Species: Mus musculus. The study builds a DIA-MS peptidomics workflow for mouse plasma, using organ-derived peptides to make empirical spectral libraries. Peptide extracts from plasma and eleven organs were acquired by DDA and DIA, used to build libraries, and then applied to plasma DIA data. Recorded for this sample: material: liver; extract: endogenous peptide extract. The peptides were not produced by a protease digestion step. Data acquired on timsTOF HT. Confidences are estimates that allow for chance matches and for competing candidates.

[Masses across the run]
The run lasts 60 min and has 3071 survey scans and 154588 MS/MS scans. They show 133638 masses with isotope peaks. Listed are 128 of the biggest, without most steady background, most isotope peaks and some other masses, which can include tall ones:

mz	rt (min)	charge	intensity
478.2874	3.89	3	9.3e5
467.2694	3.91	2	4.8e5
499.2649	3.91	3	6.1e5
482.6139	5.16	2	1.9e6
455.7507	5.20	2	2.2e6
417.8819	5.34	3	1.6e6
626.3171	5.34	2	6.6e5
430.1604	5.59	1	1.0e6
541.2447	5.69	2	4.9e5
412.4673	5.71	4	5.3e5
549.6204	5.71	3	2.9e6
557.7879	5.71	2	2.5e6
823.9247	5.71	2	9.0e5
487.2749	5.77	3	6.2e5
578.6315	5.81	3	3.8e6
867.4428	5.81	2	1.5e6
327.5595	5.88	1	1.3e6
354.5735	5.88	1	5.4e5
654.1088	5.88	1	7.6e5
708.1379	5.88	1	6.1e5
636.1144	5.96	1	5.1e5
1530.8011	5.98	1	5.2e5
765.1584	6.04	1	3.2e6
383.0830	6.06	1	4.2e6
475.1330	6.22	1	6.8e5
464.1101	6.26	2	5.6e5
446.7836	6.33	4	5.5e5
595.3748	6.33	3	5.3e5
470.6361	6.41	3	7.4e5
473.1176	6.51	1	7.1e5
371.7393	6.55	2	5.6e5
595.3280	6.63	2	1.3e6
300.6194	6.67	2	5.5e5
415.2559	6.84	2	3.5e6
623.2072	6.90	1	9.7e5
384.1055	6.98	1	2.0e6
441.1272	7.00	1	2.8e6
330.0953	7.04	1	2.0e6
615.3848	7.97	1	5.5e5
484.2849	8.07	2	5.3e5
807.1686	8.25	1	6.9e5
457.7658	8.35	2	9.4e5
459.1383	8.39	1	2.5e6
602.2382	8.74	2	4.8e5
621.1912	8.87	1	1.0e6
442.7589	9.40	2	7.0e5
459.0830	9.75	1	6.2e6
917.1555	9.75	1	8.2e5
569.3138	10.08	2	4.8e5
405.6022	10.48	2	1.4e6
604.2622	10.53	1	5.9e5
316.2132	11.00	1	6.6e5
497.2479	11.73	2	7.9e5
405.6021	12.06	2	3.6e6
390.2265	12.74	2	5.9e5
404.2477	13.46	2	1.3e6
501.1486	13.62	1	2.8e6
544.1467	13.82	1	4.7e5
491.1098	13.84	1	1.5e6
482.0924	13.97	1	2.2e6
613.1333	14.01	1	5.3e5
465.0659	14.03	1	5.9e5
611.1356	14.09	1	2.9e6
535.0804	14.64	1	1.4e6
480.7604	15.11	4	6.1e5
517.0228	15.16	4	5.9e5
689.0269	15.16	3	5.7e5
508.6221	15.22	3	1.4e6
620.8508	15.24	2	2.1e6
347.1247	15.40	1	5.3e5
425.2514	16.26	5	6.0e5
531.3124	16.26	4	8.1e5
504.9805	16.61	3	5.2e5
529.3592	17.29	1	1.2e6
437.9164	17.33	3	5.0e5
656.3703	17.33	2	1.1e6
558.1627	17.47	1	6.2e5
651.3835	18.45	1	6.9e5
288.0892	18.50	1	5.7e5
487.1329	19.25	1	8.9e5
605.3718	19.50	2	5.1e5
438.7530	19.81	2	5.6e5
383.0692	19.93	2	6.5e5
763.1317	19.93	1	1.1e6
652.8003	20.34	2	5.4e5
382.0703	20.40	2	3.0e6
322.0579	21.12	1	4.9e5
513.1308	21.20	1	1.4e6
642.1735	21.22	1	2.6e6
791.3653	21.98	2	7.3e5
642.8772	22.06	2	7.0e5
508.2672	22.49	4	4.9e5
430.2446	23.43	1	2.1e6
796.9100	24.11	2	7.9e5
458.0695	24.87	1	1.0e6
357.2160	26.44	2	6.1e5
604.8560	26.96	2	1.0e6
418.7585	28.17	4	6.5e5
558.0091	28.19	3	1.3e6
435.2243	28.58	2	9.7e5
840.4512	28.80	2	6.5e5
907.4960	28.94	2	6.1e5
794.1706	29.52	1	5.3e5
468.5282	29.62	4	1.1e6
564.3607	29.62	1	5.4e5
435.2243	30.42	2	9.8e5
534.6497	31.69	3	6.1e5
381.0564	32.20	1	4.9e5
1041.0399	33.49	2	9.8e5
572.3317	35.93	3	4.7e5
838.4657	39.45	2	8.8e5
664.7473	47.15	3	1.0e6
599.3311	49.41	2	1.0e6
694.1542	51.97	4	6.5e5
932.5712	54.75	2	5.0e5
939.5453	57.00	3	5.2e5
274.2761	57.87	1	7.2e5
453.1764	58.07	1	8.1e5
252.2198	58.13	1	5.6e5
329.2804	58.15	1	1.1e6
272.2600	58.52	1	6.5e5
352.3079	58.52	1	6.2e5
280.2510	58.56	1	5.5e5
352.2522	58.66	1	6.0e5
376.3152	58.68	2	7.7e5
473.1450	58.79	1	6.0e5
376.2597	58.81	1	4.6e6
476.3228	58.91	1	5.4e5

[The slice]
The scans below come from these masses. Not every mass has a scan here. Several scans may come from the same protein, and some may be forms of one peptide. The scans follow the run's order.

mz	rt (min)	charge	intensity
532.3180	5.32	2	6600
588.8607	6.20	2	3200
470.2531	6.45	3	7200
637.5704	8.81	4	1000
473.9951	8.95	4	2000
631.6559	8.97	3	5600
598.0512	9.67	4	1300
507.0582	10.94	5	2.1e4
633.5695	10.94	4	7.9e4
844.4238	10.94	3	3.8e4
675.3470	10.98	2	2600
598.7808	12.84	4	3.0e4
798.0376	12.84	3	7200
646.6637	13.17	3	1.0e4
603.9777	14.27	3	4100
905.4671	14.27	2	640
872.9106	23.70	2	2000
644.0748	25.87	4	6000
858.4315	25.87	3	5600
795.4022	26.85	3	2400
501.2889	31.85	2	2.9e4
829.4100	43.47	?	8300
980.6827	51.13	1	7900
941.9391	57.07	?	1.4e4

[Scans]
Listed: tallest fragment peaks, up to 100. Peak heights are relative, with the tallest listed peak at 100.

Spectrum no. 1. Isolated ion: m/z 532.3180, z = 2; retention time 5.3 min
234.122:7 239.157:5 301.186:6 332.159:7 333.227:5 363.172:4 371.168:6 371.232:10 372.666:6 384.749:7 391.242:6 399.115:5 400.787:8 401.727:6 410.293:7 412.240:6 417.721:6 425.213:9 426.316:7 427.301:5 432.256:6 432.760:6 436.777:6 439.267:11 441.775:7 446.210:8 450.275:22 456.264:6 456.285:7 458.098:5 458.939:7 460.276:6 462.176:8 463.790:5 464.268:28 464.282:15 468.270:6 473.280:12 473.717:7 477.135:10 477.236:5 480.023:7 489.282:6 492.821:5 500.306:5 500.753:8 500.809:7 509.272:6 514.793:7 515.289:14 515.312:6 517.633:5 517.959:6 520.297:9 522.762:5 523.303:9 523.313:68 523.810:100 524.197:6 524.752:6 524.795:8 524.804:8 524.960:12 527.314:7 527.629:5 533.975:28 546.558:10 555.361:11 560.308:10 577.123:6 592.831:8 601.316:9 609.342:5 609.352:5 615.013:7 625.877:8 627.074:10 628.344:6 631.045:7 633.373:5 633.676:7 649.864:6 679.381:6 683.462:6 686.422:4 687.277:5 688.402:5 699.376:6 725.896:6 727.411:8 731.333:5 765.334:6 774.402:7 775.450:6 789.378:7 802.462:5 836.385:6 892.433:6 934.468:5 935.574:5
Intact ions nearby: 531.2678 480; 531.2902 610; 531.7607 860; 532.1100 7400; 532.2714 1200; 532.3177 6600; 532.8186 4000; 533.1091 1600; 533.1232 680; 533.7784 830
Interpretation: QKKAVKNFT (confidence 0.90)
Identified fragments: 333.227 is b6-18^2+, 363.172 is y3-18, 427.301 is internal KKAV, 439.267 is b4-17, 456.285 is b4, 463.790 is b8-18^2+, 464.268 is b8-17^2+, 489.282 is internal VKNF, 509.272 is y4, 523.313 is precursor-18^2+, 523.810 is precursor-17^2+, 555.361 is b5, 679.381 is y6, 683.462 is b6, 935.574 is y8

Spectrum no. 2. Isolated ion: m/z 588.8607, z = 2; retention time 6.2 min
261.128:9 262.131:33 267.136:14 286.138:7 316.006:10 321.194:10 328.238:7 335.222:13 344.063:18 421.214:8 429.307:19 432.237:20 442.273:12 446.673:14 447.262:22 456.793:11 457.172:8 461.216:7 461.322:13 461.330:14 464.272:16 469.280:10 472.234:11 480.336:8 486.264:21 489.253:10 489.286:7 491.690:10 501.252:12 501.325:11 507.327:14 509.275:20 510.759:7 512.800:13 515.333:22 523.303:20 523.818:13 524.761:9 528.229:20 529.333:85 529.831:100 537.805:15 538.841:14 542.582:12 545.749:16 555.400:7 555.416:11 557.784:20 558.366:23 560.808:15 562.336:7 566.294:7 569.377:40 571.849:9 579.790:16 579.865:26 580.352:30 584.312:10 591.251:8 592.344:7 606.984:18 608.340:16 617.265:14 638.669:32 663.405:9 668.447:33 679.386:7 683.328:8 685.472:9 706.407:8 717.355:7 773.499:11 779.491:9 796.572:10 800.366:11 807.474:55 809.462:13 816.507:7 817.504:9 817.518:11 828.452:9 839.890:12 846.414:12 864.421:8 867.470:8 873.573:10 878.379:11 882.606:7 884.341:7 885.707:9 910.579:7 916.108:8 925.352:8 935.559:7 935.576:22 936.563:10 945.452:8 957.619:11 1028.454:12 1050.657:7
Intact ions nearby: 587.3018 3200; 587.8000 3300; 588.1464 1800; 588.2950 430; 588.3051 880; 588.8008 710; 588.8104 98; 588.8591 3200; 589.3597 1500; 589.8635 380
Compared with scan 1, the neutral mass is about 113.09 Da heavier. Shared peaks include scan 1's y4, y6 and y8. Shifted by that mass: that scan's b4 to 569.377 (b5 here), b5 to 668.447 (b6 here).
Interpretation: IQKKAVKNFT (confidence 0.99)
Identified fragments: 267.136 is y2, 328.238 is internal KKA, 480.336 is b4-18, 489.286 is internal VKNF, 509.275 is y4, 523.303 is y9-18^2+, 529.333 is b9^2+, 529.831 is b9^2+ 13C, 569.377 is b5, 579.865 is precursor-18^2+, 580.352 is precursor-17^2+, 608.340 is y5, 668.447 is b6, 679.386 is y6, 807.474 is y7, 910.579 is b8, 935.559 is y8

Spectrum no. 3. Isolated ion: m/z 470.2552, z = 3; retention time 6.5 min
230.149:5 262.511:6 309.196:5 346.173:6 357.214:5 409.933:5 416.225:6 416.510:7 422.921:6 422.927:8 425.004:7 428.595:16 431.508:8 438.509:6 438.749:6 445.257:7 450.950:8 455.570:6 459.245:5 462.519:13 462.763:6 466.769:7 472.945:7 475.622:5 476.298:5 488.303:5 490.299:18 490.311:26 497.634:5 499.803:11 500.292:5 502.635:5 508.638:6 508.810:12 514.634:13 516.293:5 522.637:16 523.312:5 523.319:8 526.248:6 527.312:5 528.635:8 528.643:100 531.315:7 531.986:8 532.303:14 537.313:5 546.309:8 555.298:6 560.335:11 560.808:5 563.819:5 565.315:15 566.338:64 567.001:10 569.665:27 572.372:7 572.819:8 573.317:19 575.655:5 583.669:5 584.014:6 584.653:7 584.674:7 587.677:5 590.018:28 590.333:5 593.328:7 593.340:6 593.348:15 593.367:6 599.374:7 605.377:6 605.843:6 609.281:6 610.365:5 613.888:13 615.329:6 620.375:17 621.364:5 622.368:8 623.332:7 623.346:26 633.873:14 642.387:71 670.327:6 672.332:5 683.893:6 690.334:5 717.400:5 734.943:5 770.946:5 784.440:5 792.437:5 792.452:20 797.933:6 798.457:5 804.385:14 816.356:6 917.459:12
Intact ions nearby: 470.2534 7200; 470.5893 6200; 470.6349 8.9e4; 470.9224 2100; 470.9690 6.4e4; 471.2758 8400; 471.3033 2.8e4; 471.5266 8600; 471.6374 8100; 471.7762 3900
Interpretation: YTKVLNEEERK (confidence 0.90)
Identified fragments: 459.245 is y7^2+, 563.819 is y9-18^2+, 572.819 is y9^2+, 605.377 is b5, 623.346 is y10^2+, 672.332 is y5-18, 690.334 is y5, 804.385 is y6, 917.459 is y7

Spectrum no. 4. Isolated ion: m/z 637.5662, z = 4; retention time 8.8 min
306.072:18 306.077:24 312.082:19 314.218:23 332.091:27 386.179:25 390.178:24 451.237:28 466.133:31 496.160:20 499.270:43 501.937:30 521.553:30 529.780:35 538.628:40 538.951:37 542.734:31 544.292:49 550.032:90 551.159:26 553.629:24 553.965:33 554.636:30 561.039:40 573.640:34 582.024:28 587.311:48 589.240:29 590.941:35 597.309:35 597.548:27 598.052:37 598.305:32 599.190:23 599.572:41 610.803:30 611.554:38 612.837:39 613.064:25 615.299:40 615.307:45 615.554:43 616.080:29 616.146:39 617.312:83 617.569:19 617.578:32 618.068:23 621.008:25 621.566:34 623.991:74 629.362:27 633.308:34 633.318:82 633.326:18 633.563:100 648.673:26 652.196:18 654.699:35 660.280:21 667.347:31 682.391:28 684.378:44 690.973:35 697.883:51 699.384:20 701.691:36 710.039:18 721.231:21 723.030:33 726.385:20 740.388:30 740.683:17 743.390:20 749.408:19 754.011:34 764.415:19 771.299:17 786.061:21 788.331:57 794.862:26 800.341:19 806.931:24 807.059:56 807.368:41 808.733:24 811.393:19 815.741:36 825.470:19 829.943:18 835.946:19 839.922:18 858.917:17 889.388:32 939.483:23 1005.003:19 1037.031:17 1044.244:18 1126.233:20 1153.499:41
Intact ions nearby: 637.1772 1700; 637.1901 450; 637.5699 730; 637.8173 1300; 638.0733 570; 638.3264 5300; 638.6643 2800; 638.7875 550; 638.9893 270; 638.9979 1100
Interpretation: KYNAEKPKNAIHTYTQAGSHM(+15.99)AA (confidence 0.99)
Identified fragments: 499.270 is b13^3+, 553.629 is b14^3+, 553.965 is b14^3+ 13C, 587.311 is b15^3+, 589.240 is y6, 621.566 is precursor-64^4+, 629.362 is b11^2+, 633.308 is precursor-17^4+, 633.563 is precursor-17^4+ 13C, 660.280 is y7, 697.883 is b12^2+, 701.691 is b19^3+, 771.299 is y8-17, 788.331 is y8, 794.862 is y15^2+, 807.059 is y22^3+, 829.943 is b14^2+, 858.917 is y16^2+, 889.388 is y9, 1153.499 is y11

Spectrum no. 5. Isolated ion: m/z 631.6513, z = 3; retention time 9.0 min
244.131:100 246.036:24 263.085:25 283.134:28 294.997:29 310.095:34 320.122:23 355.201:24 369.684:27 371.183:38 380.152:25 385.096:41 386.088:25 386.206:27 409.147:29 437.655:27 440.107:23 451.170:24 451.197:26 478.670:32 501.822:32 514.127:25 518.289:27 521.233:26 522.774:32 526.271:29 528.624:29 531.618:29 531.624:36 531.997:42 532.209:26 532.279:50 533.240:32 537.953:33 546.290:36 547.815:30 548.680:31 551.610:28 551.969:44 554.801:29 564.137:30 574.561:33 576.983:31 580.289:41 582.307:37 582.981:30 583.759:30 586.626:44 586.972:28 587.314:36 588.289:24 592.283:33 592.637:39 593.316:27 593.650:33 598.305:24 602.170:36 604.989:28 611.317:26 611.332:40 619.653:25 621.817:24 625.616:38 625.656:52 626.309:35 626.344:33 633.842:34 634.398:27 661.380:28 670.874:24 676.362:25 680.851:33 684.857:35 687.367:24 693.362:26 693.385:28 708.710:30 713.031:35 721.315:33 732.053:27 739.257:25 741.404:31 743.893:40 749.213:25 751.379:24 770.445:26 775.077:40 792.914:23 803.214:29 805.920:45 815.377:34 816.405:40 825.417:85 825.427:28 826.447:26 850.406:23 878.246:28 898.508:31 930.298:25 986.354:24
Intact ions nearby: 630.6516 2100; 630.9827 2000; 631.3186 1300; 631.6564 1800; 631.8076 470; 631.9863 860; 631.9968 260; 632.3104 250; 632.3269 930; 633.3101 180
Interpretation: DKYNAEKPKNAIHTYT (confidence 0.90)
Identified fragments: 244.131 is b2, 283.134 is y2, 521.233 is b4, 522.774 is y9^2+, 592.283 is b5, 593.316 is y15^3+, 593.650 is y15^3+ 13C, 621.817 is b11-17^2+, 625.656 is precursor-18^3+, 721.315 is b6, 743.893 is y13^2+, 805.920 is b14^2+, 816.405 is y14-18^2+, 825.417 is y14^2+

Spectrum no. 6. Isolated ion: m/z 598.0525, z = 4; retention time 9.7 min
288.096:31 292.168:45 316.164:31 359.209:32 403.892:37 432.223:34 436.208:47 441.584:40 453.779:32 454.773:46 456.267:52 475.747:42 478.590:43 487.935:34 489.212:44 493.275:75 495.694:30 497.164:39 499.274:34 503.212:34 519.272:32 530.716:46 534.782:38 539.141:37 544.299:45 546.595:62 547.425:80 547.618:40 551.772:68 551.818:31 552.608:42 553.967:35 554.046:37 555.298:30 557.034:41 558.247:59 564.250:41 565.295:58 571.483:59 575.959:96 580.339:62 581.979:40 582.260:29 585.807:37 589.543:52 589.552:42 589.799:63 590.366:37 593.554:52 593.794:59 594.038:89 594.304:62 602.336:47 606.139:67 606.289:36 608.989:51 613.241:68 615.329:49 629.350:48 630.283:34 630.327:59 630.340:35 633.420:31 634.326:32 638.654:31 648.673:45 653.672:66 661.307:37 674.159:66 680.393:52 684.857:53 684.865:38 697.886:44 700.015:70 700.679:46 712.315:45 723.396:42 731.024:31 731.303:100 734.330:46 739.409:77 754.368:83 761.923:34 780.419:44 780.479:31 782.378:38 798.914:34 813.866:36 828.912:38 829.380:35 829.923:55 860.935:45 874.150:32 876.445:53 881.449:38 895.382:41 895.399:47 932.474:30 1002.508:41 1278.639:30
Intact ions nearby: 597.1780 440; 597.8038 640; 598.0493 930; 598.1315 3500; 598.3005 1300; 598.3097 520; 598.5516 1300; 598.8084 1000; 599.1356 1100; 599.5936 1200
Compared with scan 4, this peptide measures about 158.05 Da lighter. Shared peaks include that scan's b11^2+, b12^2+ and b13^3+. Shifted by that mass, divided by the ion's charge: scan 4's y22^3+ to 754.368 (y20^3+ here).
Interpretation: KYNAEKPKNAIHTYTQAGSHM (confidence 0.90)
Identified fragments: 292.168 is b2, 489.212 is y9-18^2+, 499.274 is b13^3+, 552.608 is y15^3+, 593.554 is precursor-18^4+, 593.794 is precursor-17^4+, 606.289 is b5, 613.241 is y6-17, 629.350 is b11^2+, 653.672 is b17^3+, 697.886 is b12^2+, 700.015 is y19^3+, 731.303 is y7, 739.409 is b13-18^2+, 754.368 is y20^3+, 829.923 is b14^2+

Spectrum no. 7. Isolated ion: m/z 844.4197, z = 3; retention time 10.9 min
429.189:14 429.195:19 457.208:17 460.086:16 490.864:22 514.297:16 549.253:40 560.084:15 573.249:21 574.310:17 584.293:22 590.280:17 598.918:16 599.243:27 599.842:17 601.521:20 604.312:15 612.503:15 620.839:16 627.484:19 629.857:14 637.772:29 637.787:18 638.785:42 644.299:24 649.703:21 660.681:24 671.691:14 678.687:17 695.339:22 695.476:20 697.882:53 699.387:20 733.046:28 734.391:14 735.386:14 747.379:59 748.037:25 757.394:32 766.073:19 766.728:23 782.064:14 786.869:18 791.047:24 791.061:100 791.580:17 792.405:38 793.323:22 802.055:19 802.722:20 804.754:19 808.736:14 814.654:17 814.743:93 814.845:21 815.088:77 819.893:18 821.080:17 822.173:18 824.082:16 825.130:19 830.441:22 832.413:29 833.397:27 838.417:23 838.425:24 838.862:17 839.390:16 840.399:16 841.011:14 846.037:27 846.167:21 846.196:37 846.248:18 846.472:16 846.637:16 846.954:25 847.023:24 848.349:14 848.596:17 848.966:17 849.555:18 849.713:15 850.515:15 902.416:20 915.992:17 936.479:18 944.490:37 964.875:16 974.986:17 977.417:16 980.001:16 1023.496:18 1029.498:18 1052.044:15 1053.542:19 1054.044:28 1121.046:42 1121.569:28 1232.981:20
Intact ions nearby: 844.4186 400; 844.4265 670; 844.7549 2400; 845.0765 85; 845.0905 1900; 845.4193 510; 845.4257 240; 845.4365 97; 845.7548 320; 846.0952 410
Compared with scan 4, this peptide measures about 16.00 Da lighter. The peaks in common include that scan's b12^2+. Shifted by that mass, divided by the ion's charge: scan 4's y6 to 573.249, y15^2+ to 786.869.
Interpretation: KYNAEKPKNAIHTYTQAGSHMAA (confidence 0.90)
Identified fragments: 429.189 is y4, 573.249 is y6, 620.839 is b11-17^2+, 637.787 is y12^2+, 697.882 is b12^2+, 734.391 is b6, 786.869 is y15^2+, 838.417 is precursor-18^3+, 944.490 is b16^2+, 980.001 is b17^2+, 1052.044 is b19^2+

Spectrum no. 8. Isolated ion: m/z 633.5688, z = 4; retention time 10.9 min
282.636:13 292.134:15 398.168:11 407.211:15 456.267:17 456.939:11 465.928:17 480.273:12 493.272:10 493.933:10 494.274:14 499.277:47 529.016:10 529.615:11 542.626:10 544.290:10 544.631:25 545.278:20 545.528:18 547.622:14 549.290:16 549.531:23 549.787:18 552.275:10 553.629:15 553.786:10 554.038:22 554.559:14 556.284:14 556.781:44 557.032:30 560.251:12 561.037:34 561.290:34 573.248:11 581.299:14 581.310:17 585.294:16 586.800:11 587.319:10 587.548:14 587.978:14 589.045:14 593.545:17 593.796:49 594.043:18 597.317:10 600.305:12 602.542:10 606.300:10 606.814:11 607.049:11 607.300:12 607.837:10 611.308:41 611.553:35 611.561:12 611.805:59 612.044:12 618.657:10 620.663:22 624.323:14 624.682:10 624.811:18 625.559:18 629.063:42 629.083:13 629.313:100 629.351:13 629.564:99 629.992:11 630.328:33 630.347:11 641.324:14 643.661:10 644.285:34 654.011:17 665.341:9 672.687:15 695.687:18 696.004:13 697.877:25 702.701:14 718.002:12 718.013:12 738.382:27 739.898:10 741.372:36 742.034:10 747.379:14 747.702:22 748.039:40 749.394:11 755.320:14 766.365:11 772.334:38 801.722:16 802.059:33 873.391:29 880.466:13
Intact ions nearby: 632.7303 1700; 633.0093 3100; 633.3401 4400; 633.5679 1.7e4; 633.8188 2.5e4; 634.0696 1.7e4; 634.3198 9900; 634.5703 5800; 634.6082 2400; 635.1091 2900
Against scan 4, the neutral mass is about 15.99 Da lighter. Shared peaks include that scan's b11^2+, b12^2+, b13^3+, b14^3+ and b15^3+. Moved by the same mass, divided by the ion's charge: that scan's y6 to 573.248, y7 to 644.285, y8 to 772.334, y9 to 873.391, y22^3+ to 801.722.
Interpretation: KYNAEKPKNAIHTYTQAGSHMAA (confidence 0.99)
Identified fragments: 292.134 is y3, 407.211 is b7-18^2+, 480.273 is b8^2+, 499.277 is b13^3+, 553.629 is b14^3+, 560.251 is y11-18^2+, 573.248 is y6, 587.319 is b15^3+, 606.300 is b5, 629.063 is precursor-18^4+, 629.313 is precursor-17^4+, 629.351 is b11^2+, 629.564 is precursor-17^4+ 13C, 629.992 is b16^3+, 644.285 is y7, 672.687 is b18^3+, 697.877 is b12^2+, 739.898 is b13-17^2+, 747.379 is b20^3+, 755.320 is y8-17, 772.334 is y8, 801.722 is y22^3+, 802.059 is y22^3+ 13C, 873.391 is y9, 880.466 is b15^2+

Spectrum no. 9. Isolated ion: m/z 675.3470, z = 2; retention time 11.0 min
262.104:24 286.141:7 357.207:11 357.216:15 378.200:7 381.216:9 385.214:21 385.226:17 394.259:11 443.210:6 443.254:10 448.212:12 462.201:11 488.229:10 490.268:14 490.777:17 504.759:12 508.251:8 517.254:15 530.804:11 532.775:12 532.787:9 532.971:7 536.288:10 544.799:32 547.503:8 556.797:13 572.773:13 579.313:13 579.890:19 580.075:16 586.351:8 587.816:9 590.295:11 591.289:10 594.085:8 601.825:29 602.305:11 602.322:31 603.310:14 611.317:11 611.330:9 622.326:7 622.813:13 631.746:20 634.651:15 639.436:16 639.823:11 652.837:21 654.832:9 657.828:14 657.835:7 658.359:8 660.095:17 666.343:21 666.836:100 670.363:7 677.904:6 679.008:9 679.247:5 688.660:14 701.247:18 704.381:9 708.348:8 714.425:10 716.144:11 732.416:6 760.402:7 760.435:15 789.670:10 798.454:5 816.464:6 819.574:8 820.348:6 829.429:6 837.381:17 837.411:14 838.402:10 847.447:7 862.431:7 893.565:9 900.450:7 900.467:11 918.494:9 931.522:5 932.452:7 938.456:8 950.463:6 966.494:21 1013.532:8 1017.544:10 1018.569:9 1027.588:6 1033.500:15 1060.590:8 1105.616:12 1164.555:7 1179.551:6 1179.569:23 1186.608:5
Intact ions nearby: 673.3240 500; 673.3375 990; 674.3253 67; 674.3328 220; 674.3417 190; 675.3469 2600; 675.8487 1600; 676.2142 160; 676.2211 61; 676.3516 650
Interpretation: AVDVKRFNSANE (confidence 0.99)
Identified fragments: 262.104 is y2, 286.141 is b3, 385.214 is b4, 532.775 is y9^2+, 536.288 is b10-17^2+, 544.799 is b10^2+, 590.295 is y10^2+, 601.825 is b11^2+, 602.322 is b11^2+ 13C, 639.823 is y11^2+, 666.343 is precursor-18^2+, 666.836 is precursor-17^2+, 798.454 is b7-18, 816.464 is b7, 820.348 is y7-17, 837.381 is y7, 1017.544 is b9, 1179.569 is y10

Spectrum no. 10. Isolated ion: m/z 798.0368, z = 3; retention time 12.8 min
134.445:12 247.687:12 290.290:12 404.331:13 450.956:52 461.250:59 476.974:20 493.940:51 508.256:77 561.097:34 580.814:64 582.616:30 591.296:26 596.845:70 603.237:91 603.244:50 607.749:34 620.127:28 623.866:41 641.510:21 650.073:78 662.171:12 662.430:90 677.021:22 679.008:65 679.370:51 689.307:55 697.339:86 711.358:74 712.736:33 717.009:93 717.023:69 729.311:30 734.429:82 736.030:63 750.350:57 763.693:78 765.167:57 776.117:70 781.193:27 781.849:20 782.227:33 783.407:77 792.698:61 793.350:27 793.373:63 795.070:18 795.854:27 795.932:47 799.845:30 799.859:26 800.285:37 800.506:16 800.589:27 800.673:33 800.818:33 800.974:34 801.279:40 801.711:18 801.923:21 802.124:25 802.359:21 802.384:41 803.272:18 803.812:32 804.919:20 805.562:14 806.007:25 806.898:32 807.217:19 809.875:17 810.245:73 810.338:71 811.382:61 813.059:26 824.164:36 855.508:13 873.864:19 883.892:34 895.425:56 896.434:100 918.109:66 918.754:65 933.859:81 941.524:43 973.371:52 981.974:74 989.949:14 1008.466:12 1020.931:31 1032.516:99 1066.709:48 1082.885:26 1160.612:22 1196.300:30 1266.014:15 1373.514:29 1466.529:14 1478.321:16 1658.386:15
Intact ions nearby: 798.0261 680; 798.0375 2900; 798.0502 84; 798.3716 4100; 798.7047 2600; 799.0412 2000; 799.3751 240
Interpretation: (+42.01)-SDSRDPASDQMKQWKEQRAS (confidence 0.90)
Identified fragments: 461.250 is y4, 508.256 is y8-17^2+, 580.814 is y9^2+, 603.237 is b5, 607.749 is b11-18^2+, 802.384 is y13-18^2+, 811.382 is y13^2+, 895.425 is y15^2+, 973.371 is b9, 1032.516 is y8, 1160.612 is y9

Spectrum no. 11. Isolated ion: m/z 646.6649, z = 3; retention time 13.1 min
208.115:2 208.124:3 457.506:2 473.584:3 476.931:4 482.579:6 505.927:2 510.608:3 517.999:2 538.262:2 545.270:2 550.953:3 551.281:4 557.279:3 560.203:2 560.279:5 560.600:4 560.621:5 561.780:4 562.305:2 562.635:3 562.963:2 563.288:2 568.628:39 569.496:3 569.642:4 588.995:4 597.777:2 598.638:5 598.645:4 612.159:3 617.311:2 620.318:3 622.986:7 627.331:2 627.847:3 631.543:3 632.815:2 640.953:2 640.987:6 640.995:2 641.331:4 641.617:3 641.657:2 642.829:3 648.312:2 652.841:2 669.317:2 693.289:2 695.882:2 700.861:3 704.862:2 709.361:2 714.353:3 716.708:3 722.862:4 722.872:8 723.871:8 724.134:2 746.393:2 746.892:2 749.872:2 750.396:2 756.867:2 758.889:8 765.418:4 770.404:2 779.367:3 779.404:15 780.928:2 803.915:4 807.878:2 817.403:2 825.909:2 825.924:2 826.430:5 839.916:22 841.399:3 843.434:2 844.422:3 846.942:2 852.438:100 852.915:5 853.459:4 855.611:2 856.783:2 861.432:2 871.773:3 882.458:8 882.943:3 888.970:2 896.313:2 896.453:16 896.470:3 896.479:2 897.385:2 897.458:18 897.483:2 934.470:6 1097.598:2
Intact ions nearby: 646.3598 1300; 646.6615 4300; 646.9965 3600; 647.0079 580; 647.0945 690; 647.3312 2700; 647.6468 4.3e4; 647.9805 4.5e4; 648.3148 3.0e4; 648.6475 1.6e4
Interpretation: AYPDTHRHRLGPNYLQ (confidence 0.99)
Identified fragments: 568.628 is y14^3+, 622.986 is y15^3+, 640.987 is precursor-17^3+, 652.841 is b11^2+, 695.882 is y11^2+, 746.393 is y12^2+, 746.892 is y12^2+ 13C, 749.872 is b13-17^2+, 803.915 is y13^2+, 839.916 is b14^2+, 841.399 is b7, 843.434 is y14-18^2+, 852.438 is y14^2+, 896.453 is b15^2+, 1097.598 is y9

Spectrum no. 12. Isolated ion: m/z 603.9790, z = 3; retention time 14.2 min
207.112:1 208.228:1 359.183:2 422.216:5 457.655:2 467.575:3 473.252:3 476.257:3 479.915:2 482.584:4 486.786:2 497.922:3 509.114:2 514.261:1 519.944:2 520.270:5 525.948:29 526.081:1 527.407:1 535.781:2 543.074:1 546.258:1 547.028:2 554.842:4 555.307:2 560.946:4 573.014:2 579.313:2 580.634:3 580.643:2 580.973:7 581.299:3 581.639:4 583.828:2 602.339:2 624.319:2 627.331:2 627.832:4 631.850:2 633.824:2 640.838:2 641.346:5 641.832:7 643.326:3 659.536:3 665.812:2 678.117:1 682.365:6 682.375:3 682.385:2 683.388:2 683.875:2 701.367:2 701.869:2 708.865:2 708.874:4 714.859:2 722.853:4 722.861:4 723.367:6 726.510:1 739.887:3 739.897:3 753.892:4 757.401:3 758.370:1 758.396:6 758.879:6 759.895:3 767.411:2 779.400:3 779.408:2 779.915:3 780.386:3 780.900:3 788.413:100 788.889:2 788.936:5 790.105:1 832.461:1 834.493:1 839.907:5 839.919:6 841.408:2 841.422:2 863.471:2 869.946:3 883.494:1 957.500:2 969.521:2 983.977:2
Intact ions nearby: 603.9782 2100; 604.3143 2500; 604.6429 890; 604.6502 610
Against scan 11, the neutral mass is about 128.06 Da lighter. The peaks in common include scan 11's b7 and b14^2+. Shifted by that mass, divided by the ion's charge: scan 11's y9 to 969.521 (y8 here), y11^2+ to 631.850 (y10^2+ here), y12^2+ to 682.375 (y11^2+ here), y13^2+ to 739.887 (y12^2+ here), y14^2+ to 788.413 (y13^2+ here).
Interpretation: AYPDTHRHRLGPNYL (confidence 0.99)
Identified fragments: 207.112 is a2, 525.948 is y13^3+, 546.258 is y5-17, 624.319 is b10^2+, 631.850 is y10^2+, 682.375 is y11^2+, 701.367 is b12^2+, 701.869 is b12^2+ 13C, 739.887 is y12^2+, 758.370 is b13^2+, 779.408 is y13-18^2+, 779.915 is y13-18^2+ 13C, 788.413 is y13^2+, 832.461 is y7, 839.919 is b14^2+, 841.408 is b7, 869.946 is y14^2+, 969.521 is y8

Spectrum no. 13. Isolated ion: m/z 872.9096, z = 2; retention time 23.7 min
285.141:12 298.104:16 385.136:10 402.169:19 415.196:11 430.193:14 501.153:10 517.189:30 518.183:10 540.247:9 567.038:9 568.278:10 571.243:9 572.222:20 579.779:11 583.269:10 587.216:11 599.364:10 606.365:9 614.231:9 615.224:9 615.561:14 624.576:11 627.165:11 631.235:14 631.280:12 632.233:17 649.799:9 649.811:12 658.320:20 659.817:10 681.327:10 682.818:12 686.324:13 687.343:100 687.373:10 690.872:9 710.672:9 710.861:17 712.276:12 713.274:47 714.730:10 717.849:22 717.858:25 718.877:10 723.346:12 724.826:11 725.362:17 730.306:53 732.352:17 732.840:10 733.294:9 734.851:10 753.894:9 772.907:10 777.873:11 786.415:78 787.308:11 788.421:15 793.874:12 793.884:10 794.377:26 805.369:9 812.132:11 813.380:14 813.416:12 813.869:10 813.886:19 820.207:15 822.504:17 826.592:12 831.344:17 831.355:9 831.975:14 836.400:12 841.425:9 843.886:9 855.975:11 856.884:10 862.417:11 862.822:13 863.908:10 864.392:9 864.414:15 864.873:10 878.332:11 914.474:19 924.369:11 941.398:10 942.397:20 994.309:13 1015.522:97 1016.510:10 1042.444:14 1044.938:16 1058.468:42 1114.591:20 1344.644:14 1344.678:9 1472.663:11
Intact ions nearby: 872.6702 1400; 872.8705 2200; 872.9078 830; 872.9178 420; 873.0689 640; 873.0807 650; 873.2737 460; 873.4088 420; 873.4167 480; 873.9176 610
Interpretation: SANEDNVTQVRTFYT (confidence 0.98)
Identified fragments: 385.136 is b4-17, 402.169 is b4, 430.193 is y3, 517.189 is b5, 631.235 is b6, 649.799 is b12-17^2+, 658.320 is b12^2+, 687.343 is y5, 712.276 is b7-18, 713.274 is b7-17, 723.346 is b13-17^2+, 730.306 is b7, 786.415 is y6, 793.874 is y13^2+, 813.380 is b14^2+, 813.886 is b14^2+ 13C, 831.344 is b8, 863.908 is precursor-18^2+, 864.392 is precursor-17^2+, 864.414 is precursor-18^2+ 13C, 914.474 is y7, 941.398 is b9-18, 942.397 is b9-17, 1015.522 is y8, 1058.468 is b10, 1114.591 is y9

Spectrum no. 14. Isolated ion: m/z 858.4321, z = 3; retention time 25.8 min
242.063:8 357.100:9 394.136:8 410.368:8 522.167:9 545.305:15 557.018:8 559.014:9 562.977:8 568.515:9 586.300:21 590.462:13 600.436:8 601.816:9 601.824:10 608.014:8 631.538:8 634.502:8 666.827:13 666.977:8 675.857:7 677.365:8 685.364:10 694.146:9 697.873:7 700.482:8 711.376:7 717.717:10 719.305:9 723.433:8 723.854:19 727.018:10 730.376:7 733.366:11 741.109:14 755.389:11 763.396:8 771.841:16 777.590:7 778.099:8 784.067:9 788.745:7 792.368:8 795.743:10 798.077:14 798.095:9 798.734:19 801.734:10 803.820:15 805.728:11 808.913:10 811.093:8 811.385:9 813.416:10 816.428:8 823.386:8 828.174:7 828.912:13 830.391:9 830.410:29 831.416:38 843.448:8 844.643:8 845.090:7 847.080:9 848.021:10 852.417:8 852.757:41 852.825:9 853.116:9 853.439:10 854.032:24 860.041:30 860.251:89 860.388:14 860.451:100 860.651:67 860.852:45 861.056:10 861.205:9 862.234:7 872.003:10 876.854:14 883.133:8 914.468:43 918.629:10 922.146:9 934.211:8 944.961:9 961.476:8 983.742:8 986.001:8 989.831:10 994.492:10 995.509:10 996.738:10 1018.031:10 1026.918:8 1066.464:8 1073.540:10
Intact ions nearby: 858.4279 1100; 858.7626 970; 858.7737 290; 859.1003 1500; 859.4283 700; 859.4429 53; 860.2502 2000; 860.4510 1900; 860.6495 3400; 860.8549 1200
Interpretation: AVDVKRFNSANEDNVTQVRTFY (confidence 0.90)
Identified fragments: 586.300 is y4, 601.816 is b11^2+, 685.364 is y5, 723.854 is b13^2+, 813.416 is y6, 830.410 is b15^2+, 852.417 is precursor-18^3+, 852.757 is precursor-17^3+, 914.468 is y7, 944.961 is b17^2+, 986.001 is b18-17^2+, 994.492 is b18^2+

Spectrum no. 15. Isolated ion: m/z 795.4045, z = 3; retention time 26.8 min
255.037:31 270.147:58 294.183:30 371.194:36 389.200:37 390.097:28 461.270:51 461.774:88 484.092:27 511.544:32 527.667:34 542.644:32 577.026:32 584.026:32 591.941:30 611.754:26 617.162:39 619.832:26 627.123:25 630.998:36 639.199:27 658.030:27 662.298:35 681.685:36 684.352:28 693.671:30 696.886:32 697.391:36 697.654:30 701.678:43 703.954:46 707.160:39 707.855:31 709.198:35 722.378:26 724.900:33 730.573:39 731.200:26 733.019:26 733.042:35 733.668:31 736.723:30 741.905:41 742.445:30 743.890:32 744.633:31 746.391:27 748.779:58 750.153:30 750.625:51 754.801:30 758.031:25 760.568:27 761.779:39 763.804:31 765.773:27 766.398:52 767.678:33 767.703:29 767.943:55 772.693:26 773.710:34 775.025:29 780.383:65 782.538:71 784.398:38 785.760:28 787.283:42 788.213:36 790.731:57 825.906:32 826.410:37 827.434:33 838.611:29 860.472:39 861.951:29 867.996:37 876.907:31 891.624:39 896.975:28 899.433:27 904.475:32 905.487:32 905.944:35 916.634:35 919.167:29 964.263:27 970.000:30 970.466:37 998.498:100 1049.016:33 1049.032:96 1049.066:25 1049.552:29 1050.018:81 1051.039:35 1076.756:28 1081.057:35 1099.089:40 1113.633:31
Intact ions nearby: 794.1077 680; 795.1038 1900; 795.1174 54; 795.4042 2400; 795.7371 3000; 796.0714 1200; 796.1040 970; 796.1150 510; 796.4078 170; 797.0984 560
Interpretation: STVTGESGSADTVRDPRGFAVKF (confidence 0.90)
Identified fragments: 270.147 is b3-18, 294.183 is y2, 371.194 is b4-18, 389.200 is b4, 461.270 is y8^2+, 662.298 is b7, 696.886 is y12^2+, 697.391 is y12^2+ 13C, 861.951 is y16^2+, 970.000 is y18^2+, 998.498 is y19^2+, 1049.016 is y20^2+

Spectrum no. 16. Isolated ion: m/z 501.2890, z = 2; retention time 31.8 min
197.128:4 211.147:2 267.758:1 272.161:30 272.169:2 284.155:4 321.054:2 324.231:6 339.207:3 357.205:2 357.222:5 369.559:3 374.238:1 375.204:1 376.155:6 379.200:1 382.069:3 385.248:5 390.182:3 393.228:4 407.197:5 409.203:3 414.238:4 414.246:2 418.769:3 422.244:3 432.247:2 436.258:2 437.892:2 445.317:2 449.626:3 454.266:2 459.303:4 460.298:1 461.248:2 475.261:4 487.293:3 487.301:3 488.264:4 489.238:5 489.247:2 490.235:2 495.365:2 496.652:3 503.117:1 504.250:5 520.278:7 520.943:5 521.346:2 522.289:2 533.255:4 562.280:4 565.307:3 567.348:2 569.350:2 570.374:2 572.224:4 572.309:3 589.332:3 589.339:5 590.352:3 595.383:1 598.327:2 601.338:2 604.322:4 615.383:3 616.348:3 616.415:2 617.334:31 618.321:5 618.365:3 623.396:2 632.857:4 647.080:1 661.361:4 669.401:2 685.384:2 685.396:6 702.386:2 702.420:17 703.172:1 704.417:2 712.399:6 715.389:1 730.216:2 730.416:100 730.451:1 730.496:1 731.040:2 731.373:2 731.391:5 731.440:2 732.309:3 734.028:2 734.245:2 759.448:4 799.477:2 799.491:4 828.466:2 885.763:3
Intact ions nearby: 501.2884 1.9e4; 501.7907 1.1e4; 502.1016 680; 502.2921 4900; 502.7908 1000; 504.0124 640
Interpretation: KDYPLIPVG (confidence 0.98)
Identified fragments: 197.128 is internal PV, 211.147 is internal PL, 272.161 is y3, 324.231 is internal PLI, 357.205 is b6-17^2+, 376.155 is internal DYP, 379.200 is a3, 385.248 is y4, 407.197 is b3, 414.238 is b7^2+, 487.293 is internal YPLI, 489.238 is internal DYPL, 504.250 is b4, 589.339 is a5, 595.383 is y6, 617.334 is b5, 702.420 is a6, 712.399 is b6-18, 730.416 is b6

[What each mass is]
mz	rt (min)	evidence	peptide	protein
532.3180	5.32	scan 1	QKKAVKNFT	Cat
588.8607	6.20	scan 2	IQKKAVKNFT	Cat
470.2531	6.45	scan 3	YTKVLNEEERK	Cat
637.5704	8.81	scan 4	KYNAEKPKNAIHTYTQAGSHM(+15.99)AA	Cat
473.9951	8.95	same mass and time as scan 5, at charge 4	DKYNAEKPKNAIHTYT	Cat
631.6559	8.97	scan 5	DKYNAEKPKNAIHTYT	Cat
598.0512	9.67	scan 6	KYNAEKPKNAIHTYTQAGSHM	Cat
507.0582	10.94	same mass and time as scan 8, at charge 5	KYNAEKPKNAIHTYTQAGSHMAA	Cat
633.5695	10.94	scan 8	KYNAEKPKNAIHTYTQAGSHMAA	Cat
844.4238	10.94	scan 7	KYNAEKPKNAIHTYTQAGSHMAA	Cat
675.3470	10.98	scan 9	AVDVKRFNSANE	Cat
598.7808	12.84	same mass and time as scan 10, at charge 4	(+42.01)-SDSRDPASDQMKQWKEQRAS	Cat
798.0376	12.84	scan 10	(+42.01)-SDSRDPASDQMKQWKEQRAS	Cat
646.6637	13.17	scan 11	AYPDTHRHRLGPNYLQ	Cat
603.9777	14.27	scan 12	AYPDTHRHRLGPNYL	Cat
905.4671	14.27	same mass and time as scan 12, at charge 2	AYPDTHRHRLGPNYL	Cat
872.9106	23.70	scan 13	SANEDNVTQVRTFYT	Cat
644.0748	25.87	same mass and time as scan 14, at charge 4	AVDVKRFNSANEDNVTQVRTFY	Cat
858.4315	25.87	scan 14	AVDVKRFNSANEDNVTQVRTFY	Cat
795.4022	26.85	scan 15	STVTGESGSADTVRDPRGFAVKF	Cat
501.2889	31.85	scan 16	KDYPLIPVG	Cat
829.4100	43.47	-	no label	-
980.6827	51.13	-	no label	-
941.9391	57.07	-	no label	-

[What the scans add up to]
- Scans 1, 2, 3, 4, 5, 6, 7, 8, 9, 10, 11, 12, 13, 14, 15 and 16: 14 peptides of Catalase (Cat, P24270). These scans cover residues 2-21, 114-136, 306-314, 357-372, 426-457, 474-483 and 498-521 of its 527 residues.